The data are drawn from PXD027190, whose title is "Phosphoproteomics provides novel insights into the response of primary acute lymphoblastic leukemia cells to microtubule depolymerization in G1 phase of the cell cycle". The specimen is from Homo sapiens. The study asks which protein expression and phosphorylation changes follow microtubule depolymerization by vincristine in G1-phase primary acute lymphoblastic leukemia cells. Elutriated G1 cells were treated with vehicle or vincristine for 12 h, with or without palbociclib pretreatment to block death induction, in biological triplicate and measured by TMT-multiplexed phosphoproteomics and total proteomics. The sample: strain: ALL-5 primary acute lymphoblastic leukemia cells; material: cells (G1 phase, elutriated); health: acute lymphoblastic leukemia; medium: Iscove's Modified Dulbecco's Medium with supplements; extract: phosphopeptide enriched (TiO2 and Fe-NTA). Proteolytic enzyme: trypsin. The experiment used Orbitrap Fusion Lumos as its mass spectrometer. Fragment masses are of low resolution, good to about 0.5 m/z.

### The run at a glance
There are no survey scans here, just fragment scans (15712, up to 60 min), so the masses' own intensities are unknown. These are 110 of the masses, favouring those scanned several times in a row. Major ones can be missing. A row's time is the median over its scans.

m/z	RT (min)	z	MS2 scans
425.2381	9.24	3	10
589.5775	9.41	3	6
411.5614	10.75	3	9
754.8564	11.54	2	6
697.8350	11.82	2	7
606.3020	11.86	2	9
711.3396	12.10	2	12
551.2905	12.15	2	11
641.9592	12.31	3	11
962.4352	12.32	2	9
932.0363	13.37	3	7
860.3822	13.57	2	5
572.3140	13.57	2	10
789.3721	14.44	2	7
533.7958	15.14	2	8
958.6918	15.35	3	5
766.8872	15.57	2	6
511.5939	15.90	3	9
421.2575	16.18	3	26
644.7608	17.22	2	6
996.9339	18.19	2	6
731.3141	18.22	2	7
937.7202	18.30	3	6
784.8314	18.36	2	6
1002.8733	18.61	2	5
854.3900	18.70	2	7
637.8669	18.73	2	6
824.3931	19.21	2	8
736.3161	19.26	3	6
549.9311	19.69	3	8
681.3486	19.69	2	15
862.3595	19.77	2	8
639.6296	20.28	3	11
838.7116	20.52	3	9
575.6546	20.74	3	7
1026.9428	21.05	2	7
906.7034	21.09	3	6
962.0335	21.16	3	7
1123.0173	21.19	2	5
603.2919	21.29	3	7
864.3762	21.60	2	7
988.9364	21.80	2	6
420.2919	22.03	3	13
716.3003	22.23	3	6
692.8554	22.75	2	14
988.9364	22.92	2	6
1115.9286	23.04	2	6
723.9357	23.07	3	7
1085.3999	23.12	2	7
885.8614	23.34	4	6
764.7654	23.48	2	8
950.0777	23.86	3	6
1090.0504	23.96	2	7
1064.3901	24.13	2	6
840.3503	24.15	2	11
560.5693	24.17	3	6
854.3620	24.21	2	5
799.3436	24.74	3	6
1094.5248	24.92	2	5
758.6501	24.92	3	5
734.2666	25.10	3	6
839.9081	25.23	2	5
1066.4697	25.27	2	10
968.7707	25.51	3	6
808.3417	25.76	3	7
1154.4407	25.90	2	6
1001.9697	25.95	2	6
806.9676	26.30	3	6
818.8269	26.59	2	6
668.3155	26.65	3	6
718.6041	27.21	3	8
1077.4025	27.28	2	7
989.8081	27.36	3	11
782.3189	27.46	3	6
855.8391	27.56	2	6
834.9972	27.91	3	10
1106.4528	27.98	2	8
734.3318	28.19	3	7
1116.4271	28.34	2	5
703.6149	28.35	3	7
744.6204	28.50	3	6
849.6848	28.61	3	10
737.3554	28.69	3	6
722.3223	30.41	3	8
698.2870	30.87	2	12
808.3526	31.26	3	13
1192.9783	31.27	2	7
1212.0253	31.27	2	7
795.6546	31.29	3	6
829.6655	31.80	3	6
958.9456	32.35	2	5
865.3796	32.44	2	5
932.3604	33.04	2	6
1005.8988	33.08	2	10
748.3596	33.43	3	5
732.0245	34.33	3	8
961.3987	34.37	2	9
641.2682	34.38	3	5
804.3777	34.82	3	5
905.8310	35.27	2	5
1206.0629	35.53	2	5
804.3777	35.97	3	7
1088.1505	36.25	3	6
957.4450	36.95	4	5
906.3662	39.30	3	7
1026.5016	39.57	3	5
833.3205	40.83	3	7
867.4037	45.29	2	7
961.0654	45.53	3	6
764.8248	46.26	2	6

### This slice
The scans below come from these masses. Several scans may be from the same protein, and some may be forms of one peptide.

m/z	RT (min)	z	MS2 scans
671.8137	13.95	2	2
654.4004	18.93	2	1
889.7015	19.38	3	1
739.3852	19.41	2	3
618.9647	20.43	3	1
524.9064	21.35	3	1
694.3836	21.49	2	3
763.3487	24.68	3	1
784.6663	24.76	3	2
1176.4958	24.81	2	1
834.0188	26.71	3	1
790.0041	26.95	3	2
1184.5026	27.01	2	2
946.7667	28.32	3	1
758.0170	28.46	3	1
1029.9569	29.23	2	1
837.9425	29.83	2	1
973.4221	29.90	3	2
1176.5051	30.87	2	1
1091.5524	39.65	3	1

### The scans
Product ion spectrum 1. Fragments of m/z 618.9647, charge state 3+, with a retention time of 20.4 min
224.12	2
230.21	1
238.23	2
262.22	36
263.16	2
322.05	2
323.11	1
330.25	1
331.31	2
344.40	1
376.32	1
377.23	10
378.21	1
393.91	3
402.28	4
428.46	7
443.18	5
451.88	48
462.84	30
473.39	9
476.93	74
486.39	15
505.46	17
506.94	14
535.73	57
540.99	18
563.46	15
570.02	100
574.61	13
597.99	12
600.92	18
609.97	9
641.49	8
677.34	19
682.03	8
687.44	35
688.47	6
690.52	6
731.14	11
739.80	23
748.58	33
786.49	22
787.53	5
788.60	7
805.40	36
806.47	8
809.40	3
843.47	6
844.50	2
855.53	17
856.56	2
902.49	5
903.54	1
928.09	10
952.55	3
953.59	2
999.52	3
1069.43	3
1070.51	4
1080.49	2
Peptide: (+229.16)-TAADVVS(+79.97)PGANSVDSR
Confidence: confident, 99%
Labelled peaks:
262.22 → y2
377.23 → y3
563.46 → y5
677.34 → y6
805.40 → y8
902.49 → y9
451.88 → y9²⁺
1069.43 → y10
331.31 → b1
402.28 → b2
473.39 → b3
687.44 → b5
786.49 → b6
690.52 → b12²⁺
739.80 → b13²⁺
486.39 → y10-H3PO4²⁺
1070.51 → y11-H3PO4
855.53 → b7-H3PO4
952.55 → b8-H3PO4
476.93 → b8-H3PO4²⁺
505.46 → b9-H3PO4²⁺
540.99 → b10-H3PO4²⁺
597.99 → b11-H3PO4²⁺
641.49 → b12-H3PO4²⁺
731.14 → b13-H2O²⁺
788.60 → b14-H2O²⁺
748.58 → b14-H3PO4²⁺ or y7
378.21 → y3 13C
688.47 → b5 13C
787.53 → b6 13C
806.47 → y8 13C
856.56 → b7-H3PO4 13C
903.54 → y9 13C

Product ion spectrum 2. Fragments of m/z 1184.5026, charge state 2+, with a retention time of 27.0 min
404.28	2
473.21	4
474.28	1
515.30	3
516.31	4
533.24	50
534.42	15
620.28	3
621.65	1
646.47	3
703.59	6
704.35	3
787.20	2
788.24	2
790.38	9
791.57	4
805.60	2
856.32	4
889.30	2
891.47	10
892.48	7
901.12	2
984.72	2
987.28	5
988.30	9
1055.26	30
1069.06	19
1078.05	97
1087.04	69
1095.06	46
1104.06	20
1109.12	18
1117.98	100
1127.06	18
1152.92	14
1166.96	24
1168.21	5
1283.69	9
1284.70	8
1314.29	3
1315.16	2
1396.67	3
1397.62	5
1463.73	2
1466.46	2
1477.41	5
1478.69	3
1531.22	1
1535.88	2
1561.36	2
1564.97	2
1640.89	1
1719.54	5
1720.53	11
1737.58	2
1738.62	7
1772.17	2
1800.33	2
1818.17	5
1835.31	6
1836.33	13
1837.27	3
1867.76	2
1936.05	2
Peptide: (+229.16)-SSS(+79.97)M(+15.99)S(+79.97)SLTGAYTSGIPSSSR
Confidence: unlikely, 30%
Could also be: (+229.16)-SSS(+79.97)M(+15.99)SS(+79.97)LTGAYTSGIPSSSR - unlikely, 25%; (+229.16)-SS(+79.97)SM(+15.99)S(+79.97)SLTGAYTSGIPSSSR - unlikely, 5%; (+229.16)-SSSM(+15.99)S(+79.97)S(+79.97)LTGAYTSGIPSSSR - unlikely, 5%
These differ only in where the modification sits.
Labelled peaks, assuming the first:
533.24 → y5
646.47 → y6
790.38 → y8
891.47 → y9
1283.69 → y13
1396.67 → y14
404.28 → b2
1477.41 → b11
515.30 → y5-H2O
516.31 → y5-NH3
473.21 → b3-H3PO4
620.28 → b4-H3PO4
787.20 → b5-H3PO4
987.28 → b7-H3PO4
474.28 → b3-H3PO4 13C
534.42 → y5 13C
791.57 → y8 13C
892.48 → y9 13C
1284.70 → y13 13C

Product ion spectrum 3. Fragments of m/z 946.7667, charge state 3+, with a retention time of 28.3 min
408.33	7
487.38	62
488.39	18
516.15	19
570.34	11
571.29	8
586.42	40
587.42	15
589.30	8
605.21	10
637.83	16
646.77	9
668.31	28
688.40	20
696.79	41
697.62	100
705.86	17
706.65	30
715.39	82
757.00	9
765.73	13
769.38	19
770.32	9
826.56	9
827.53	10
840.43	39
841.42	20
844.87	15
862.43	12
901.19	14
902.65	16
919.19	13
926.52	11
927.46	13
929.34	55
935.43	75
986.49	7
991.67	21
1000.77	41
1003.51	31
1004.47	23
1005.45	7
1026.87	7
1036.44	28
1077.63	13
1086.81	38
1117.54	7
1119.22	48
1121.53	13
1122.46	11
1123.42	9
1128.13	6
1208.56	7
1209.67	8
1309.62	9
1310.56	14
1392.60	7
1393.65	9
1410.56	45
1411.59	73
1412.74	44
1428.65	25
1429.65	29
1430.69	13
Peptide: (+229.16)-DQLPDC(+57.02)YSTTPGGTLYATT(+79.97)PGGTR
Confidence: probable, 95%
Labelled peaks:
487.38 → y5
668.31 → y6
769.38 → y7
840.43 → y8
1003.51 → y9
637.83 → y12²⁺
1428.65 → y14
765.73 → y15²⁺
586.42 → b3
1121.53 → b7
1208.56 → b8
1309.62 → b9
1410.56 → b10
570.34 → y6-H3PO4
986.49 → y9-NH3
1392.60 → b10-H2O
1393.65 → b10-NH3
705.86 → y14-H2O²⁺ or b10²⁺
488.39 → y5 13C
587.42 → b3 13C
770.32 → y7 13C
841.42 → y8 13C
1004.47 → y9 13C
1122.46 → b7 13C

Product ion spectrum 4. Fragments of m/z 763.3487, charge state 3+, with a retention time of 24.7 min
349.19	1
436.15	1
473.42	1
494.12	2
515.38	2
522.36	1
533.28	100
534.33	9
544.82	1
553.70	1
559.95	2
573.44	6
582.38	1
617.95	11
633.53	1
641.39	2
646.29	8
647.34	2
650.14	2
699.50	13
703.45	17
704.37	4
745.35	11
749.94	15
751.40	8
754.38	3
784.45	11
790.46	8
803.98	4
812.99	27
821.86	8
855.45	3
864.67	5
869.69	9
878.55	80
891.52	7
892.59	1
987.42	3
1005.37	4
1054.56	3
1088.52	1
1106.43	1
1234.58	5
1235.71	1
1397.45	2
Peptide: (+229.16)-SSS(+79.97)M(+15.99)SSLTGAYTSGIPSSSR
Confidence: unlikely, 25%
Could also be: (+229.16)-SS(+79.97)SM(+15.99)SSLTGAYTSGIPSSSR - unlikely, 25%; (+229.16)-S(+79.97)SSM(+15.99)SSLTGAYTSGIPSSSR - unlikely, 20%; (+229.16)-SSSM(+15.99)S(+79.97)SLTGAYTSGIPSSSR - unlikely, 20%
These differ only in where the modification sits.
Labelled peaks, assuming the first:
349.19 → y3
533.28 → y5
646.29 → y6
703.45 → y7
790.46 → y8
891.52 → y9
1054.56 → y10
1005.37 → b7
1234.58 → b10
617.95 → b10²⁺
749.94 → b12²⁺
821.86 → b14²⁺
878.55 → b15²⁺
987.42 → b7-H2O
784.45 → b13-H2O²⁺
812.99 → b14-H2O²⁺
869.69 → b15-H2O²⁺
534.33 → y5 13C
647.34 → y6 13C
704.37 → y7 13C
892.59 → y9 13C
1235.71 → b10 13C

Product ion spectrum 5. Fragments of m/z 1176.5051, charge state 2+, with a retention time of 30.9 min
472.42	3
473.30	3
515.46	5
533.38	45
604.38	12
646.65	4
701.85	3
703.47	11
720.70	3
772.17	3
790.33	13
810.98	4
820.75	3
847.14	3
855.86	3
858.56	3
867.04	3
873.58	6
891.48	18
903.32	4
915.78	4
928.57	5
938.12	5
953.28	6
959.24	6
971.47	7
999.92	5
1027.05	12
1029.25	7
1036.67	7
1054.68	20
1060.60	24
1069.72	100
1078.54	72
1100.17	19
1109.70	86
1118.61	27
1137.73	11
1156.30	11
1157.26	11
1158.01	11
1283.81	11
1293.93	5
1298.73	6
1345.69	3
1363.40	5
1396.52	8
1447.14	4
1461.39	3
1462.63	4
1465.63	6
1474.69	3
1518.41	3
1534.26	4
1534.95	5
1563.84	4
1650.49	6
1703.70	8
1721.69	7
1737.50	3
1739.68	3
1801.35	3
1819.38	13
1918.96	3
Peptide: (+229.16)-SS(+79.97)SMSS(+79.97)LTGAYTSGIPSSSR
Confidence: unlikely, 30%
Could also be: (+229.16)-SSS(+79.97)MSS(+79.97)LTGAYTSGIPSSSR - unlikely, 30%; (+229.16)-S(+79.97)SSMSS(+79.97)LTGAYTSGIPSSSR - unlikely, 25%
These differ only in where the modification sits.
Labelled peaks, assuming the first:
533.38 → y5
646.65 → y6
703.47 → y7
790.33 → y8
891.48 → y9
1054.68 → y10
1283.81 → y13
1563.84 → y15
1069.72 → b7
1298.73 → b10
515.46 → y5-H2O
873.58 → y9-H2O
1036.67 → y10-H2O
1465.63 → y15-H3PO4
473.30 → b3-H3PO4
604.38 → b4-H3PO4
858.56 → b6-H3PO4
971.47 → b7-H3PO4
1721.69 → b15-H3PO4
928.57 → a6

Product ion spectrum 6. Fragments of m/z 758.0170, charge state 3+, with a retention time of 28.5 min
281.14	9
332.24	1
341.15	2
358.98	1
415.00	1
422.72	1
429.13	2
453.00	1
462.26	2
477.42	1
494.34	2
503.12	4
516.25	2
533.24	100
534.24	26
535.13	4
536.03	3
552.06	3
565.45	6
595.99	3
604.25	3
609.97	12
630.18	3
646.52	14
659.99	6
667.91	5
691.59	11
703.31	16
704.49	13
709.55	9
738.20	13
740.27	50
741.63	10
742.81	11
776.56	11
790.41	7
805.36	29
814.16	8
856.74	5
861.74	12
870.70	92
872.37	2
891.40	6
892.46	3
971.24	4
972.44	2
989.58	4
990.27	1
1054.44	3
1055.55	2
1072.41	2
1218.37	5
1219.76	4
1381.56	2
Peptide: (+229.16)-SSSMSS(+79.97)LTGAYTSGIPSSSR
Confidence: unlikely, 30%
Could also be: (+229.16)-SSSMS(+79.97)SLTGAYTSGIPSSSR - unlikely, 20%; (+229.16)-SSS(+79.97)MSSLTGAYTSGIPSSSR - unlikely, 15%; (+229.16)-SS(+79.97)SMSSLTGAYTSGIPSSSR - unlikely, 15%
These differ only in where the modification sits.
Labelled peaks, assuming the first:
533.24 → y5
646.52 → y6
703.31 → y7
790.41 → y8
1054.44 → y10
989.58 → b7
1218.37 → b10
609.97 → b10²⁺
1381.56 → b11
691.59 → b11²⁺
741.63 → b12²⁺
870.70 → b15²⁺
516.25 → y5-NH3
604.25 → b4-H2O
1072.41 → b8-H2O
861.74 → b15-H2O²⁺ or b15-NH3²⁺
534.24 → y5 13C
1055.55 → y10 13C

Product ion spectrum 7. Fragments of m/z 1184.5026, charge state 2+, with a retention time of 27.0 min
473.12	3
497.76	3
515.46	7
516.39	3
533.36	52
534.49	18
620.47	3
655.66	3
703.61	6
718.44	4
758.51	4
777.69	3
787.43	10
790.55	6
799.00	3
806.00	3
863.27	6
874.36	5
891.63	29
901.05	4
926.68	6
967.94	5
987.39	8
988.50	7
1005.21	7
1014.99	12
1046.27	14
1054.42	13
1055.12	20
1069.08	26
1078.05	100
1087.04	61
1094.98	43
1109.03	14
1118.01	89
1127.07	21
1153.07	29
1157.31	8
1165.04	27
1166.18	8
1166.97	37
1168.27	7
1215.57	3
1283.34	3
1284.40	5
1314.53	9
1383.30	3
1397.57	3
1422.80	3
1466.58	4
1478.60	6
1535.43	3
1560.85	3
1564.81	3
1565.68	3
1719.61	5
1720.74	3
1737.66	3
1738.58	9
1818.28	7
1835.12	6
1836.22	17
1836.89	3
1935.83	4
Peptide: (+229.16)-SS(+79.97)SM(+15.99)S(+79.97)SLTGAYTSGIPSSSR
Confidence: unlikely, 20%
Could also be: (+229.16)-SSS(+79.97)M(+15.99)S(+79.97)SLTGAYTSGIPSSSR - unlikely, 20%; (+229.16)-S(+79.97)SSM(+15.99)S(+79.97)SLTGAYTSGIPSSSR - unlikely, 20%; (+229.16)-SSS(+79.97)M(+15.99)SS(+79.97)LTGAYTSGIPSSSR - unlikely, 10%
These differ only in where the modification sits.
Labelled peaks, assuming the first:
533.36 → y5
703.61 → y7
790.55 → y8
891.63 → y9
1054.42 → y10
718.44 → b4
1314.53 → b10
515.46 → y5-H2O
473.12 → b3-H3PO4
620.47 → b4-H3PO4
787.43 → b5-H3PO4
874.36 → b6-H3PO4
987.39 → b7-H3PO4
1560.85 → b12-H2O
1737.66 → b15-H3PO4
1835.12 → b16-H3PO4
1215.57 → a9
534.49 → y5 13C

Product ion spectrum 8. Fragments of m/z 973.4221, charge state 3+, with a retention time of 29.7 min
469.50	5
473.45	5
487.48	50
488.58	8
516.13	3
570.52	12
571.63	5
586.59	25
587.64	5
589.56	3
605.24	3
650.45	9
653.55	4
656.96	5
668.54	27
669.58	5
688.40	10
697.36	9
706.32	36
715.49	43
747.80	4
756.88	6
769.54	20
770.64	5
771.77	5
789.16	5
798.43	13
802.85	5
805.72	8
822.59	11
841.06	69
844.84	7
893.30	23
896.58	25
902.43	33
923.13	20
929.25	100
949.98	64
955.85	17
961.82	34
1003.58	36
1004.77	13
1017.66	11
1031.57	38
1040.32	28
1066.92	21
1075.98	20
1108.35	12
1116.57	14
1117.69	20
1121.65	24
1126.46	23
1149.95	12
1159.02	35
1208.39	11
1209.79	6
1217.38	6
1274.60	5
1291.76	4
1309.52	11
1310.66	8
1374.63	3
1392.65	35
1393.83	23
Relative to scan 3, the neutral mass is about 79.97 Da heavier. The peaks in common include scan 3's b3, b7, y5, y6, y7 and y9. Moved by the same mass, divided by the ion's charge: scan 3's y15²⁺ to 805.72.
Peptide: (+229.16)-DQLPDC(+57.02)YSTT(+79.97)PGGTLYATT(+79.97)PGGTR
Confidence: likely, 80%
Labelled peaks:
487.48 → y5
668.54 → y6
769.54 → y7
1003.58 → y9
1116.57 → y10
805.72 → y15²⁺
473.45 → b2
586.59 → b3
1121.65 → b7
1040.32 → b16²⁺
1126.46 → b18²⁺
469.50 → y5-H2O
570.52 → y6-H3PO4
650.45 → y6-H2O
1291.76 → b9-H2O
802.85 → b13-H3PO4²⁺
893.30 → b14-H2O²⁺
1066.92 → b17-H2O²⁺
488.58 → y5 13C
571.63 → y6-H3PO4 13C
587.64 → b3 13C
669.58 → y6 13C
1004.77 → y9 13C

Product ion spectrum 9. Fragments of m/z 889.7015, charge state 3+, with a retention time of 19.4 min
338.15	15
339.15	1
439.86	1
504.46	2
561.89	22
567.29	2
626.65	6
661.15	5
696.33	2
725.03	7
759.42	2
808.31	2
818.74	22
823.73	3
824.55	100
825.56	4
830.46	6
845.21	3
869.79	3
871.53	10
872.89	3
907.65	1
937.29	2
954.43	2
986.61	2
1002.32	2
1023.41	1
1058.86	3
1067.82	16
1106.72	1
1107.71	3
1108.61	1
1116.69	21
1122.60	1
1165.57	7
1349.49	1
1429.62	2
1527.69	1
Peptide: (+229.16)-QYK(+229.16)EDES(+79.97)QS(+79.97)EEENDYR
Confidence: confident, 99%
Labelled peaks:
338.15 → y2
567.29 → y4
696.33 → y5
954.43 → y7
504.46 → b4²⁺
1122.60 → b5
561.89 → b5²⁺
626.65 → b6²⁺
1165.57 → b14²⁺
1023.41 → y8-H3PO4
661.15 → b7-H3PO4²⁺
725.03 → b8-H3PO4²⁺
872.89 → b10-H3PO4²⁺
1058.86 → b13-H3PO4²⁺
1116.69 → b14-H3PO4²⁺

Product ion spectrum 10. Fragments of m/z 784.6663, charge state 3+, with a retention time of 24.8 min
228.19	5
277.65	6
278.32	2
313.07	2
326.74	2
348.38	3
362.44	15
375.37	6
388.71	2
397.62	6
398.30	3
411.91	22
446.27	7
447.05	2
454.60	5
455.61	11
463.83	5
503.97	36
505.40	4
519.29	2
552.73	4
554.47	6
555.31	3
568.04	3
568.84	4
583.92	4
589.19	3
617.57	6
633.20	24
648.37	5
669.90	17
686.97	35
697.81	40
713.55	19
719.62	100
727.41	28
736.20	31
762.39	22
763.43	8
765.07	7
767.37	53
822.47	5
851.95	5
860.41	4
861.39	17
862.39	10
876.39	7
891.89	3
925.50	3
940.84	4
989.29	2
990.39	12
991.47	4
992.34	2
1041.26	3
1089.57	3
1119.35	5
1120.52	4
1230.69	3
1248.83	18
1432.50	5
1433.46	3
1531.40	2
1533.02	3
Peptide: (+229.16)-RS(+79.97)VAVS(+79.97)DEEEVEEEAER
Confidence: confident, 99%
Labelled peaks:
375.37 → y3
633.20 → y5
762.39 → y6
861.39 → y7
990.39 → y8
1119.35 → y9
326.74 → b3²⁺
362.44 → b4²⁺
822.47 → b5
411.91 → b5²⁺
552.73 → b7²⁺
860.41 → b12²⁺
1089.57 → b16²⁺
1432.50 → y12-H3PO4
228.19 → b2-H3PO4²⁺
554.47 → b3-H3PO4
313.07 → b4-H3PO4²⁺
446.27 → b6-H3PO4²⁺
697.81 → b10-H3PO4²⁺
876.39 → b13-H3PO4²⁺
940.84 → b14-H3PO4²⁺
503.97 → y4 or b7-H3PO4²⁺
763.43 → y6 13C
862.39 → y7 13C
991.47 → y8 13C
1120.52 → y9 13C
1433.46 → y12-H3PO4 13C

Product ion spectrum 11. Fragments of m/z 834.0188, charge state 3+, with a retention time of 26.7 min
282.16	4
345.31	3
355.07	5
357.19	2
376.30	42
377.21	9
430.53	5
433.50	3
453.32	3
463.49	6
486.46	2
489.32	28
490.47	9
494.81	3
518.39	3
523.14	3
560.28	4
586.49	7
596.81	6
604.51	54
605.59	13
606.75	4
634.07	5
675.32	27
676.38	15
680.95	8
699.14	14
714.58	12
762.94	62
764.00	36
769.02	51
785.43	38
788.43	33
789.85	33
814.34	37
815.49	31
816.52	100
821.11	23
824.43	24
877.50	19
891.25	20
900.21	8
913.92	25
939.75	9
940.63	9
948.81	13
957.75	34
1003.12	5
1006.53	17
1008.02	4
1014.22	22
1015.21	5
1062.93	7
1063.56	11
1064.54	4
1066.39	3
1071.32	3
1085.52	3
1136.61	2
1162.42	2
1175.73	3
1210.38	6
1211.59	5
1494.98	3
Peptide: (+229.16)-DSNELS(+79.97)DS(+79.97)AGEEDSADLK(+229.16)
Confidence: likely, 70%
Could also be: (+229.16)-DS(+79.97)NELS(+79.97)DSAGEEDSADLK(+229.16) - unlikely, 15%; (+229.16)-DS(+79.97)NELSDS(+79.97)AGEEDSADLK(+229.16) - unlikely, 10%
These differ only in where the modification sits.
Labelled peaks, assuming the first:
376.30 → y1
489.32 → y2
604.51 → y3
877.50 → y6
1006.53 → y7
596.81 → y9²⁺
345.31 → b1
675.32 → b4
788.43 → b5
948.81 → b15²⁺
1062.93 → b17²⁺
586.49 → y3-H2O
699.14 → b11-H3PO4²⁺
821.11 → b13-H3PO4²⁺
900.21 → b15-H3PO4²⁺
939.75 → b15-H2O²⁺
957.75 → b16-H3PO4²⁺
1014.22 → b17-H3PO4²⁺
518.39 → a3
377.21 → y1 13C
490.47 → y2 13C
605.59 → y3 13C
676.38 → b4 13C

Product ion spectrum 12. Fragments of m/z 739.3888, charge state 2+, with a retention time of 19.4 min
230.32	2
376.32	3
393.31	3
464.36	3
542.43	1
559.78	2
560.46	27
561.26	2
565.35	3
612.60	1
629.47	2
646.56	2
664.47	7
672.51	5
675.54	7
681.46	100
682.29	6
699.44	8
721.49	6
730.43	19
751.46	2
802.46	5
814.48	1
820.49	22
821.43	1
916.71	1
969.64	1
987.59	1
Peptide: (+229.16)-YATVSS(+79.97)PSK(+229.16)
Confidence: probable, 95%
Labelled peaks:
376.32 → y1
560.46 → y3
393.31 → b1
464.36 → b2
565.35 → b3
664.47 → b4
751.46 → b5
629.47 → y4-H3PO4
916.71 → y7-H3PO4
987.59 → y8-H3PO4
820.49 → b6-H3PO4
730.43 → prec-H2O²⁺
821.43 → b6-H3PO4 13C

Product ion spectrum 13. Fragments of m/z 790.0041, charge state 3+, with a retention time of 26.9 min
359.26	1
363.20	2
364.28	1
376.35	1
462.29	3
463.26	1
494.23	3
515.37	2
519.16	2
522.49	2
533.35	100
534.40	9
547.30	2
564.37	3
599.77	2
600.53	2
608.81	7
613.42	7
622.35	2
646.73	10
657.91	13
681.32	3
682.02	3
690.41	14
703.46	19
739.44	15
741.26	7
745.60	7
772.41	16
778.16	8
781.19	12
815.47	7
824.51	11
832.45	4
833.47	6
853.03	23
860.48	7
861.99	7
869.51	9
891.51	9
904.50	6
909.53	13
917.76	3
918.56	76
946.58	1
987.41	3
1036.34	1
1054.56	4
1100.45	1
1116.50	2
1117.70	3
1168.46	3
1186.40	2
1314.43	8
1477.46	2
Peptide: (+229.16)-SS(+79.97)SM(+15.99)SS(+79.97)LTGAYTSGIPSSSR
Confidence: unlikely, 10%
Could also be: (+229.16)-S(+79.97)SSM(+15.99)SS(+79.97)LTGAYTSGIPSSSR - unlikely, 10%; (+229.16)-SSSM(+15.99)S(+79.97)S(+79.97)LTGAYTSGIPSSSR - unlikely, 10%; (+229.16)-SSS(+79.97)M(+15.99)SS(+79.97)LTGAYTSGIPSSSR - unlikely, 10%
These differ only in where the modification sits.
Labelled peaks, assuming the first:
533.35 → y5
703.46 → y7
891.51 → y9
1054.56 → y10
1314.43 → b10
657.91 → b10²⁺
739.44 → b11²⁺
833.47 → b13²⁺
861.99 → b14²⁺
918.56 → b15²⁺
772.41 → y8-H2O
987.41 → b7-H3PO4
1168.46 → b8-H2O
608.81 → b10-H3PO4²⁺
781.19 → b12-H2O²⁺
824.51 → b13-H2O²⁺
853.03 → b14-H2O²⁺
869.51 → b15-H3PO4²⁺
909.53 → b15-H2O²⁺
534.40 → y5 13C

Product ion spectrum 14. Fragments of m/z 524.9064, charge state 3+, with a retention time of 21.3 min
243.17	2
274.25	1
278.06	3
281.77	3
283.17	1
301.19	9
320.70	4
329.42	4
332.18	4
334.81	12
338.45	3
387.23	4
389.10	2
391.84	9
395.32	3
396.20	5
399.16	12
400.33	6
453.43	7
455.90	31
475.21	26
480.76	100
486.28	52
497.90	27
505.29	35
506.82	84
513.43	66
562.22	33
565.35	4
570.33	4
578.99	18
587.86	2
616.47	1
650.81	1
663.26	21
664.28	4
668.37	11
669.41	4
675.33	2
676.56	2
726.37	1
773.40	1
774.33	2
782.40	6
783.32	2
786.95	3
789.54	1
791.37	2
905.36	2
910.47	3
Peptide: (+229.16)-QFYNQTYGS(+79.97)R
Confidence: confident, 98%
Labelled peaks:
399.16 → y3
562.22 → y4
281.77 → y4²⁺
663.26 → y5
332.18 → y5²⁺
791.37 → y6
396.20 → y6²⁺
905.36 → y7
453.43 → y7²⁺
505.29 → b2
668.37 → b3
334.81 → b3²⁺
782.40 → b4
391.84 → b4²⁺
910.47 → b5
455.90 → b5²⁺
587.86 → b7²⁺
301.19 → y3-H3PO4
565.35 → y5-H3PO4
774.33 → y6-NH3
578.99 → b7-H2O²⁺
664.28 → y5 13C
669.41 → b3 13C
783.32 → b4 13C

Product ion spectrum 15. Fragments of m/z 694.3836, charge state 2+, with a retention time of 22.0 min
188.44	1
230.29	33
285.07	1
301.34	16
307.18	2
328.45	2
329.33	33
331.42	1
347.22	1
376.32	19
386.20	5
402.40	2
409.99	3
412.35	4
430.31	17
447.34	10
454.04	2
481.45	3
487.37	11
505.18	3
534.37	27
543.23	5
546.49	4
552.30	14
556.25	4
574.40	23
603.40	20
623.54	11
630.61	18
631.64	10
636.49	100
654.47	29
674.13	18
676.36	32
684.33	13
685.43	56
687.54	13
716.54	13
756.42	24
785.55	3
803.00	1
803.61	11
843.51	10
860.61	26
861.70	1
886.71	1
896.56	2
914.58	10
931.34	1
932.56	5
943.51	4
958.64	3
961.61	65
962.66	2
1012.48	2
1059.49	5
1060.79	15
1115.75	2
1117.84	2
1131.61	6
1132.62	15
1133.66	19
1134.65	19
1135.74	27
Peptide: (+229.16)-VTGSLS(+79.97)SAK(+229.16)
Confidence: probable, 95%
Labelled peaks:
376.32 → y1
447.34 → y2
534.37 → y3
958.64 → y7
1059.49 → y8
329.33 → b1
430.31 → b2
487.37 → b3
574.40 → b4
687.54 → b5
1012.48 → b8
603.40 → y4-H3PO4
684.33 → y4-NH3
716.54 → y5-H3PO4
803.61 → y6-H3PO4
860.61 → y7-H3PO4
961.61 → y8-H3PO4
481.45 → y8-H3PO4²⁺
412.35 → b2-H2O
556.25 → b4-H2O
756.42 → b6-H3PO4
843.51 → b7-H3PO4
914.58 → b8-H3PO4
301.34 → a1
685.43 → prec-H2O²⁺
861.70 → y7-H3PO4 13C
962.66 → y8-H3PO4 13C

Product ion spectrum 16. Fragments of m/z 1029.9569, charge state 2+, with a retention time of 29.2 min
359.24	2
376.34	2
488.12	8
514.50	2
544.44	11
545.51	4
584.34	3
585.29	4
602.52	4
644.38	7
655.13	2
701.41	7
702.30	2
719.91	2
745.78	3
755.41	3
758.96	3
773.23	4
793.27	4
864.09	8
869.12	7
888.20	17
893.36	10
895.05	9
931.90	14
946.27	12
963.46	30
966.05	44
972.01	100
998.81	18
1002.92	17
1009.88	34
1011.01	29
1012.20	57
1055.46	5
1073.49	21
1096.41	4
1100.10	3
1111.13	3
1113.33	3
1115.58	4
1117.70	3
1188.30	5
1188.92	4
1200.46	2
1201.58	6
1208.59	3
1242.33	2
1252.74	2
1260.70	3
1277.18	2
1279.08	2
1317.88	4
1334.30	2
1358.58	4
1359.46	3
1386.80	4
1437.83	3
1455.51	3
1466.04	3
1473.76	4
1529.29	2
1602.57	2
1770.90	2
Peptide: (+229.16)-EESS(+79.97)EDENEVSNILR
Confidence: possible, 55%
Could also be: (+229.16)-EES(+79.97)SEDENEVSNILR - unlikely, 35%
These differ only in where the modification sits.
Labelled peaks, assuming the first:
602.52 → y5
701.41 → y6
1073.49 → y9
359.24 → b1
488.12 → b2
1358.58 → b9
584.34 → y5-H2O
585.29 → y5-NH3
1055.46 → y9-H2O
1473.76 → y13-H3PO4
1602.57 → y14-H3PO4
644.38 → b4-H3PO4
773.23 → b5-H3PO4
888.20 → b6-H3PO4
1260.70 → b9-H3PO4
702.30 → y6 13C

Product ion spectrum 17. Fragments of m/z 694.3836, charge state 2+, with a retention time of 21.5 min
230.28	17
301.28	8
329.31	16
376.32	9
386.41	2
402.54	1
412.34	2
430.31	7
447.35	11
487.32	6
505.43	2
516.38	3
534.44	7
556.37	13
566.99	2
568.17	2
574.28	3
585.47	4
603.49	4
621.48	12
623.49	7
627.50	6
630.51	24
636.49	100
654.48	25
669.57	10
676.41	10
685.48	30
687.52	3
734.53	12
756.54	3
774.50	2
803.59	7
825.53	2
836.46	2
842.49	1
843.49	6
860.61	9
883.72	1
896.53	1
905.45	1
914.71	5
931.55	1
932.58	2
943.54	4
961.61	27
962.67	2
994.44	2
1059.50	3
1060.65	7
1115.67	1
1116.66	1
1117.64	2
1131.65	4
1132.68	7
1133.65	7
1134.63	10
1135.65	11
The same precursor as scan 15. A modification may sit on another residue here, which would move the fragments between the two sites. Recurring here: that scan's b1, b3, y1, y2, y3 and y8.
Peptide: (+229.16)-VTGS(+79.97)LSSAK(+229.16)
Confidence: probable, 90%
Labelled peaks:
376.32 → y1
447.35 → y2
534.44 → y3
621.48 → y4
734.53 → y5
1059.50 → y8
329.31 → b1
487.32 → b3
654.48 → b4
516.38 → y3-H2O
603.49 → y4-H2O
803.59 → y6-H3PO4
860.61 → y7-H3PO4
961.61 → y8-H3PO4
412.34 → b2-H2O
556.37 → b4-H3PO4
636.49 → b4-H2O
669.57 → b5-H3PO4
756.54 → b6-H3PO4
836.46 → b6-H2O
843.49 → b7-H3PO4
914.71 → b8-H3PO4
301.28 → a1
685.48 → prec-H2O²⁺
962.67 → y8-H3PO4 13C

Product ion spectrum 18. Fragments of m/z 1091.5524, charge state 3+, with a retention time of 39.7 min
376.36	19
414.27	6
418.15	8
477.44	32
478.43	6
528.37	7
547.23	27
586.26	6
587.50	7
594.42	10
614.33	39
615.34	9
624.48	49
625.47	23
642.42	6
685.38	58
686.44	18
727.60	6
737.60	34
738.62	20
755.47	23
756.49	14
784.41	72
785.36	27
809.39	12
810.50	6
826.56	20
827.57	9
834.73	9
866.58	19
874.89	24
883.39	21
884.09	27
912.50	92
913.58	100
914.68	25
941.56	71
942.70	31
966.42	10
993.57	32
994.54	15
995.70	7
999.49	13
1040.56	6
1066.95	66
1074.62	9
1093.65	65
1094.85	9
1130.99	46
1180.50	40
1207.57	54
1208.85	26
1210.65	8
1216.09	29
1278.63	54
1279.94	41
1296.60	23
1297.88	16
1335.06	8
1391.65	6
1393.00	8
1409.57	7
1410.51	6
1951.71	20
Peptide: unknown

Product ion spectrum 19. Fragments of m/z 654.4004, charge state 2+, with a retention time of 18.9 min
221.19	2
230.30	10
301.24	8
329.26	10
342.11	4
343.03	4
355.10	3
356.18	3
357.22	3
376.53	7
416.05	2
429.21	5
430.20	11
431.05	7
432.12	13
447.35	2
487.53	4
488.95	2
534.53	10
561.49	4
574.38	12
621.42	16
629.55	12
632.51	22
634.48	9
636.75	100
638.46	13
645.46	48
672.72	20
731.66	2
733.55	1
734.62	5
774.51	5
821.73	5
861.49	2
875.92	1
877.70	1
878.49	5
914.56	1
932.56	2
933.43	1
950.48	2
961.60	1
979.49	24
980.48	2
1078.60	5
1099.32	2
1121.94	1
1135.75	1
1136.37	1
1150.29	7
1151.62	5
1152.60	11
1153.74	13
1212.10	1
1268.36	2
Relative to scan 15, the neutral mass is about 79.97 Da lighter. Recurring here: that scan's b1, b2, b3, b4, y1, y2 and y3. Moved by the same mass: scan 15's b8 to 932.56, y7 to 878.49, y8 to 979.49.
Peptide: (+229.16)-VTGSLSSAK(+229.16)
Confidence: confident, 99%
Labelled peaks:
376.53 → y1
447.35 → y2
534.53 → y3
621.42 → y4
734.62 → y5
821.73 → y6
878.49 → y7
979.49 → y8
329.26 → b1
430.20 → b2
487.53 → b3
574.38 → b4
774.51 → b6
932.56 → b8
429.21 → y2-H2O
301.24 → a1
645.46 → prec-H2O²⁺
933.43 → b8 13C
980.48 → y8 13C

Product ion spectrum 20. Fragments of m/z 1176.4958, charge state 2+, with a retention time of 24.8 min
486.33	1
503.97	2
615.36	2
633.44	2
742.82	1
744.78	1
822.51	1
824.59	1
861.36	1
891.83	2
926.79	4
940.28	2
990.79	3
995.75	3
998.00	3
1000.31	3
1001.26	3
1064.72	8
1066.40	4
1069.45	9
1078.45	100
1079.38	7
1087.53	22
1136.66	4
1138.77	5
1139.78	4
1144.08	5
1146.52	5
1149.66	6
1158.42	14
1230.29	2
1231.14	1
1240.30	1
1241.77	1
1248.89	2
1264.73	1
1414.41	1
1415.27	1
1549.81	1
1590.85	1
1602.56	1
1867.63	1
Peptide: (+229.16)-RS(+79.97)VAVS(+79.97)DEEEVEEEAER
Confidence: probable, 90%
Labelled peaks:
990.79 → y8
891.83 → b6-H3PO4
1087.53 → b7-NH3
1264.73 → b9-H3PO4

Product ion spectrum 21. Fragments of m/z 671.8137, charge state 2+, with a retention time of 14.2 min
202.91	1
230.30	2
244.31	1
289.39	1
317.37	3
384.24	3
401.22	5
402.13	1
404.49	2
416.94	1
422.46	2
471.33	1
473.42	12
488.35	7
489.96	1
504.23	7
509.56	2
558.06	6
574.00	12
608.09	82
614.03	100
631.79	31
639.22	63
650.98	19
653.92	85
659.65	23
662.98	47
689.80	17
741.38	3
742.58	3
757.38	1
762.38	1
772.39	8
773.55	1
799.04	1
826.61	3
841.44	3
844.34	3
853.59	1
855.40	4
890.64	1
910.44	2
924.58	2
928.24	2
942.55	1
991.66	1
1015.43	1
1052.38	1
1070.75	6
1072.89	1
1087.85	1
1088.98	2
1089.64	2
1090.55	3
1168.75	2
Peptide: (+229.16)-SSS(+79.97)LGNSPER
Confidence: probable, 95%
Could also be: (+229.16)-SS(+79.97)SLGNSPER - unlikely, 5%
These differ only in where the modification sits.
Labelled peaks, assuming the first:
401.22 → y3
488.35 → y4
772.39 → y7
317.37 → b1
741.38 → b5
855.40 → b6
384.24 → y3-NH3
841.44 → y8-H3PO4
473.42 → b3-H3PO4
757.38 → b6-H3PO4
844.34 → b7-H3PO4
1070.75 → b9-H3PO4
662.98 → prec-H2O²⁺
402.13 → y3 13C
773.55 → y7 13C

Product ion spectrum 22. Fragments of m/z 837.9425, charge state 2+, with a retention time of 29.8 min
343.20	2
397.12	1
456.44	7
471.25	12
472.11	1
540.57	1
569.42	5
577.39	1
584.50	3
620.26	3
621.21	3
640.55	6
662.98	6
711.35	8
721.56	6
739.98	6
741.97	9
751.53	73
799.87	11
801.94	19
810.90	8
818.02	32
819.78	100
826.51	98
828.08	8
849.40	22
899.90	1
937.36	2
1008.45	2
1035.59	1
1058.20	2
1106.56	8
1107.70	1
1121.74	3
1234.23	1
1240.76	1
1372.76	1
Peptide: (+229.16)-LLLAADPGGS(+79.97)PAQR
Confidence: confident, 99%
Labelled peaks:
471.25 → y4
849.40 → y8
456.44 → b2
569.42 → b3
640.55 → b4
711.35 → b5
826.51 → b6
1372.76 → b12
620.26 → y5-H2O
751.53 → y8-H3PO4
937.36 → y10-H3PO4
1008.45 → y11-H3PO4
1121.74 → y12-H3PO4
1106.56 → y11 or b10-H3PO4
472.11 → y4 13C

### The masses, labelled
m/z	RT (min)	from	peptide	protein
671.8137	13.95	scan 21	(+229.16)-SSS(+79.97)LGNSPER (site uncertain)	ATAT1
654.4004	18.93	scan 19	(+229.16)-VTGSLSSAK(+229.16)	FEN1
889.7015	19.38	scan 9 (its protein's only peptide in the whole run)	(+229.16)-QYK(+229.16)EDES(+79.97)QS(+79.97)EEENDYR	CEP70 (rests on one peptide)
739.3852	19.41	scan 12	(+229.16)-YATVSS(+79.97)PSK(+229.16)	OTUD4
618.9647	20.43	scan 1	(+229.16)-TAADVVS(+79.97)PGANSVDSR	OTUD4
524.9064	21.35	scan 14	(+229.16)-QFYNQTYGS(+79.97)R	OTUD4
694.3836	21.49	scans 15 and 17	(+229.16)-VTGSLS(+79.97)SAK(+229.16)	FEN1
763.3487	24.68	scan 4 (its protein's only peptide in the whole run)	(+229.16)-SSS(+79.97)M(+15.99)SSLTGAYTSGIPSSSR (site uncertain)	POM121C (rests on one peptide)
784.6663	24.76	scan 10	(+229.16)-RS(+79.97)VAVS(+79.97)DEEEVEEEAER	MORC2
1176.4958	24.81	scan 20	(+229.16)-RS(+79.97)VAVS(+79.97)DEEEVEEEAER	MORC2
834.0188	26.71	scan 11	(+229.16)-DSNELS(+79.97)DS(+79.97)AGEEDSADLK(+229.16) (site uncertain)	MORC2
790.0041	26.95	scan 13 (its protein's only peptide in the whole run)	(+229.16)-SS(+79.97)SM(+15.99)SS(+79.97)LTGAYTSGIPSSSR (only a guess)	POM121C, if the peptide is right (rests on one peptide)
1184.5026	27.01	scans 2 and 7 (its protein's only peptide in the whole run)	(+229.16)-SSS(+79.97)M(+15.99)S(+79.97)SLTGAYTSGIPSSSR (only a guess)	POM121C, if the peptide is right (rests on one peptide)
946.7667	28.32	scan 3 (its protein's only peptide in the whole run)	(+229.16)-DQLPDC(+57.02)YSTTPGGTLYATT(+79.97)PGGTR	EIF4EBP3 (rests on one peptide)
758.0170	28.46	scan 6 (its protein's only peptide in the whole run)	(+229.16)-SSSMSS(+79.97)LTGAYTSGIPSSSR (only a guess)	POM121C, if the peptide is right (rests on one peptide)
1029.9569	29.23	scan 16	(+229.16)-EESS(+79.97)EDENEVSNILR (site uncertain)	OTUD4
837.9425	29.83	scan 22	(+229.16)-LLLAADPGGS(+79.97)PAQR	ATAT1
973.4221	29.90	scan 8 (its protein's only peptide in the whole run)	(+229.16)-DQLPDC(+57.02)YSTT(+79.97)PGGTLYATT(+79.97)PGGTR (uncertain)	EIF4EBP3, if the peptide is right (rests on one peptide)
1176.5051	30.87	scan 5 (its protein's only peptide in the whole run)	(+229.16)-SS(+79.97)SMSS(+79.97)LTGAYTSGIPSSSR (site uncertain)	POM121C (rests on one peptide)
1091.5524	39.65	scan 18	unlabelled	-

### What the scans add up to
- Scans 1, 12, 14 and 16: 4 peptides of OTU domain-containing protein 4 (OTUD4, Q01804). These scans cover residues 541-549, 1000-1015, 1021-1035 and 1041-1050 of its 1114 residues.
- Scans 10, 11 and 20: 2 peptides of ATPase MORC2 (MORC2, Q9Y6X9). These scans cover residues 738-754 and 772-789 of its 1032 residues.
- Scans 21 and 22: 2 peptides of Alpha-tubulin N-acetyltransferase 1 (ATAT1, Q5SQI0). These scans cover residues 270-279 and 306-319 of its 421 residues.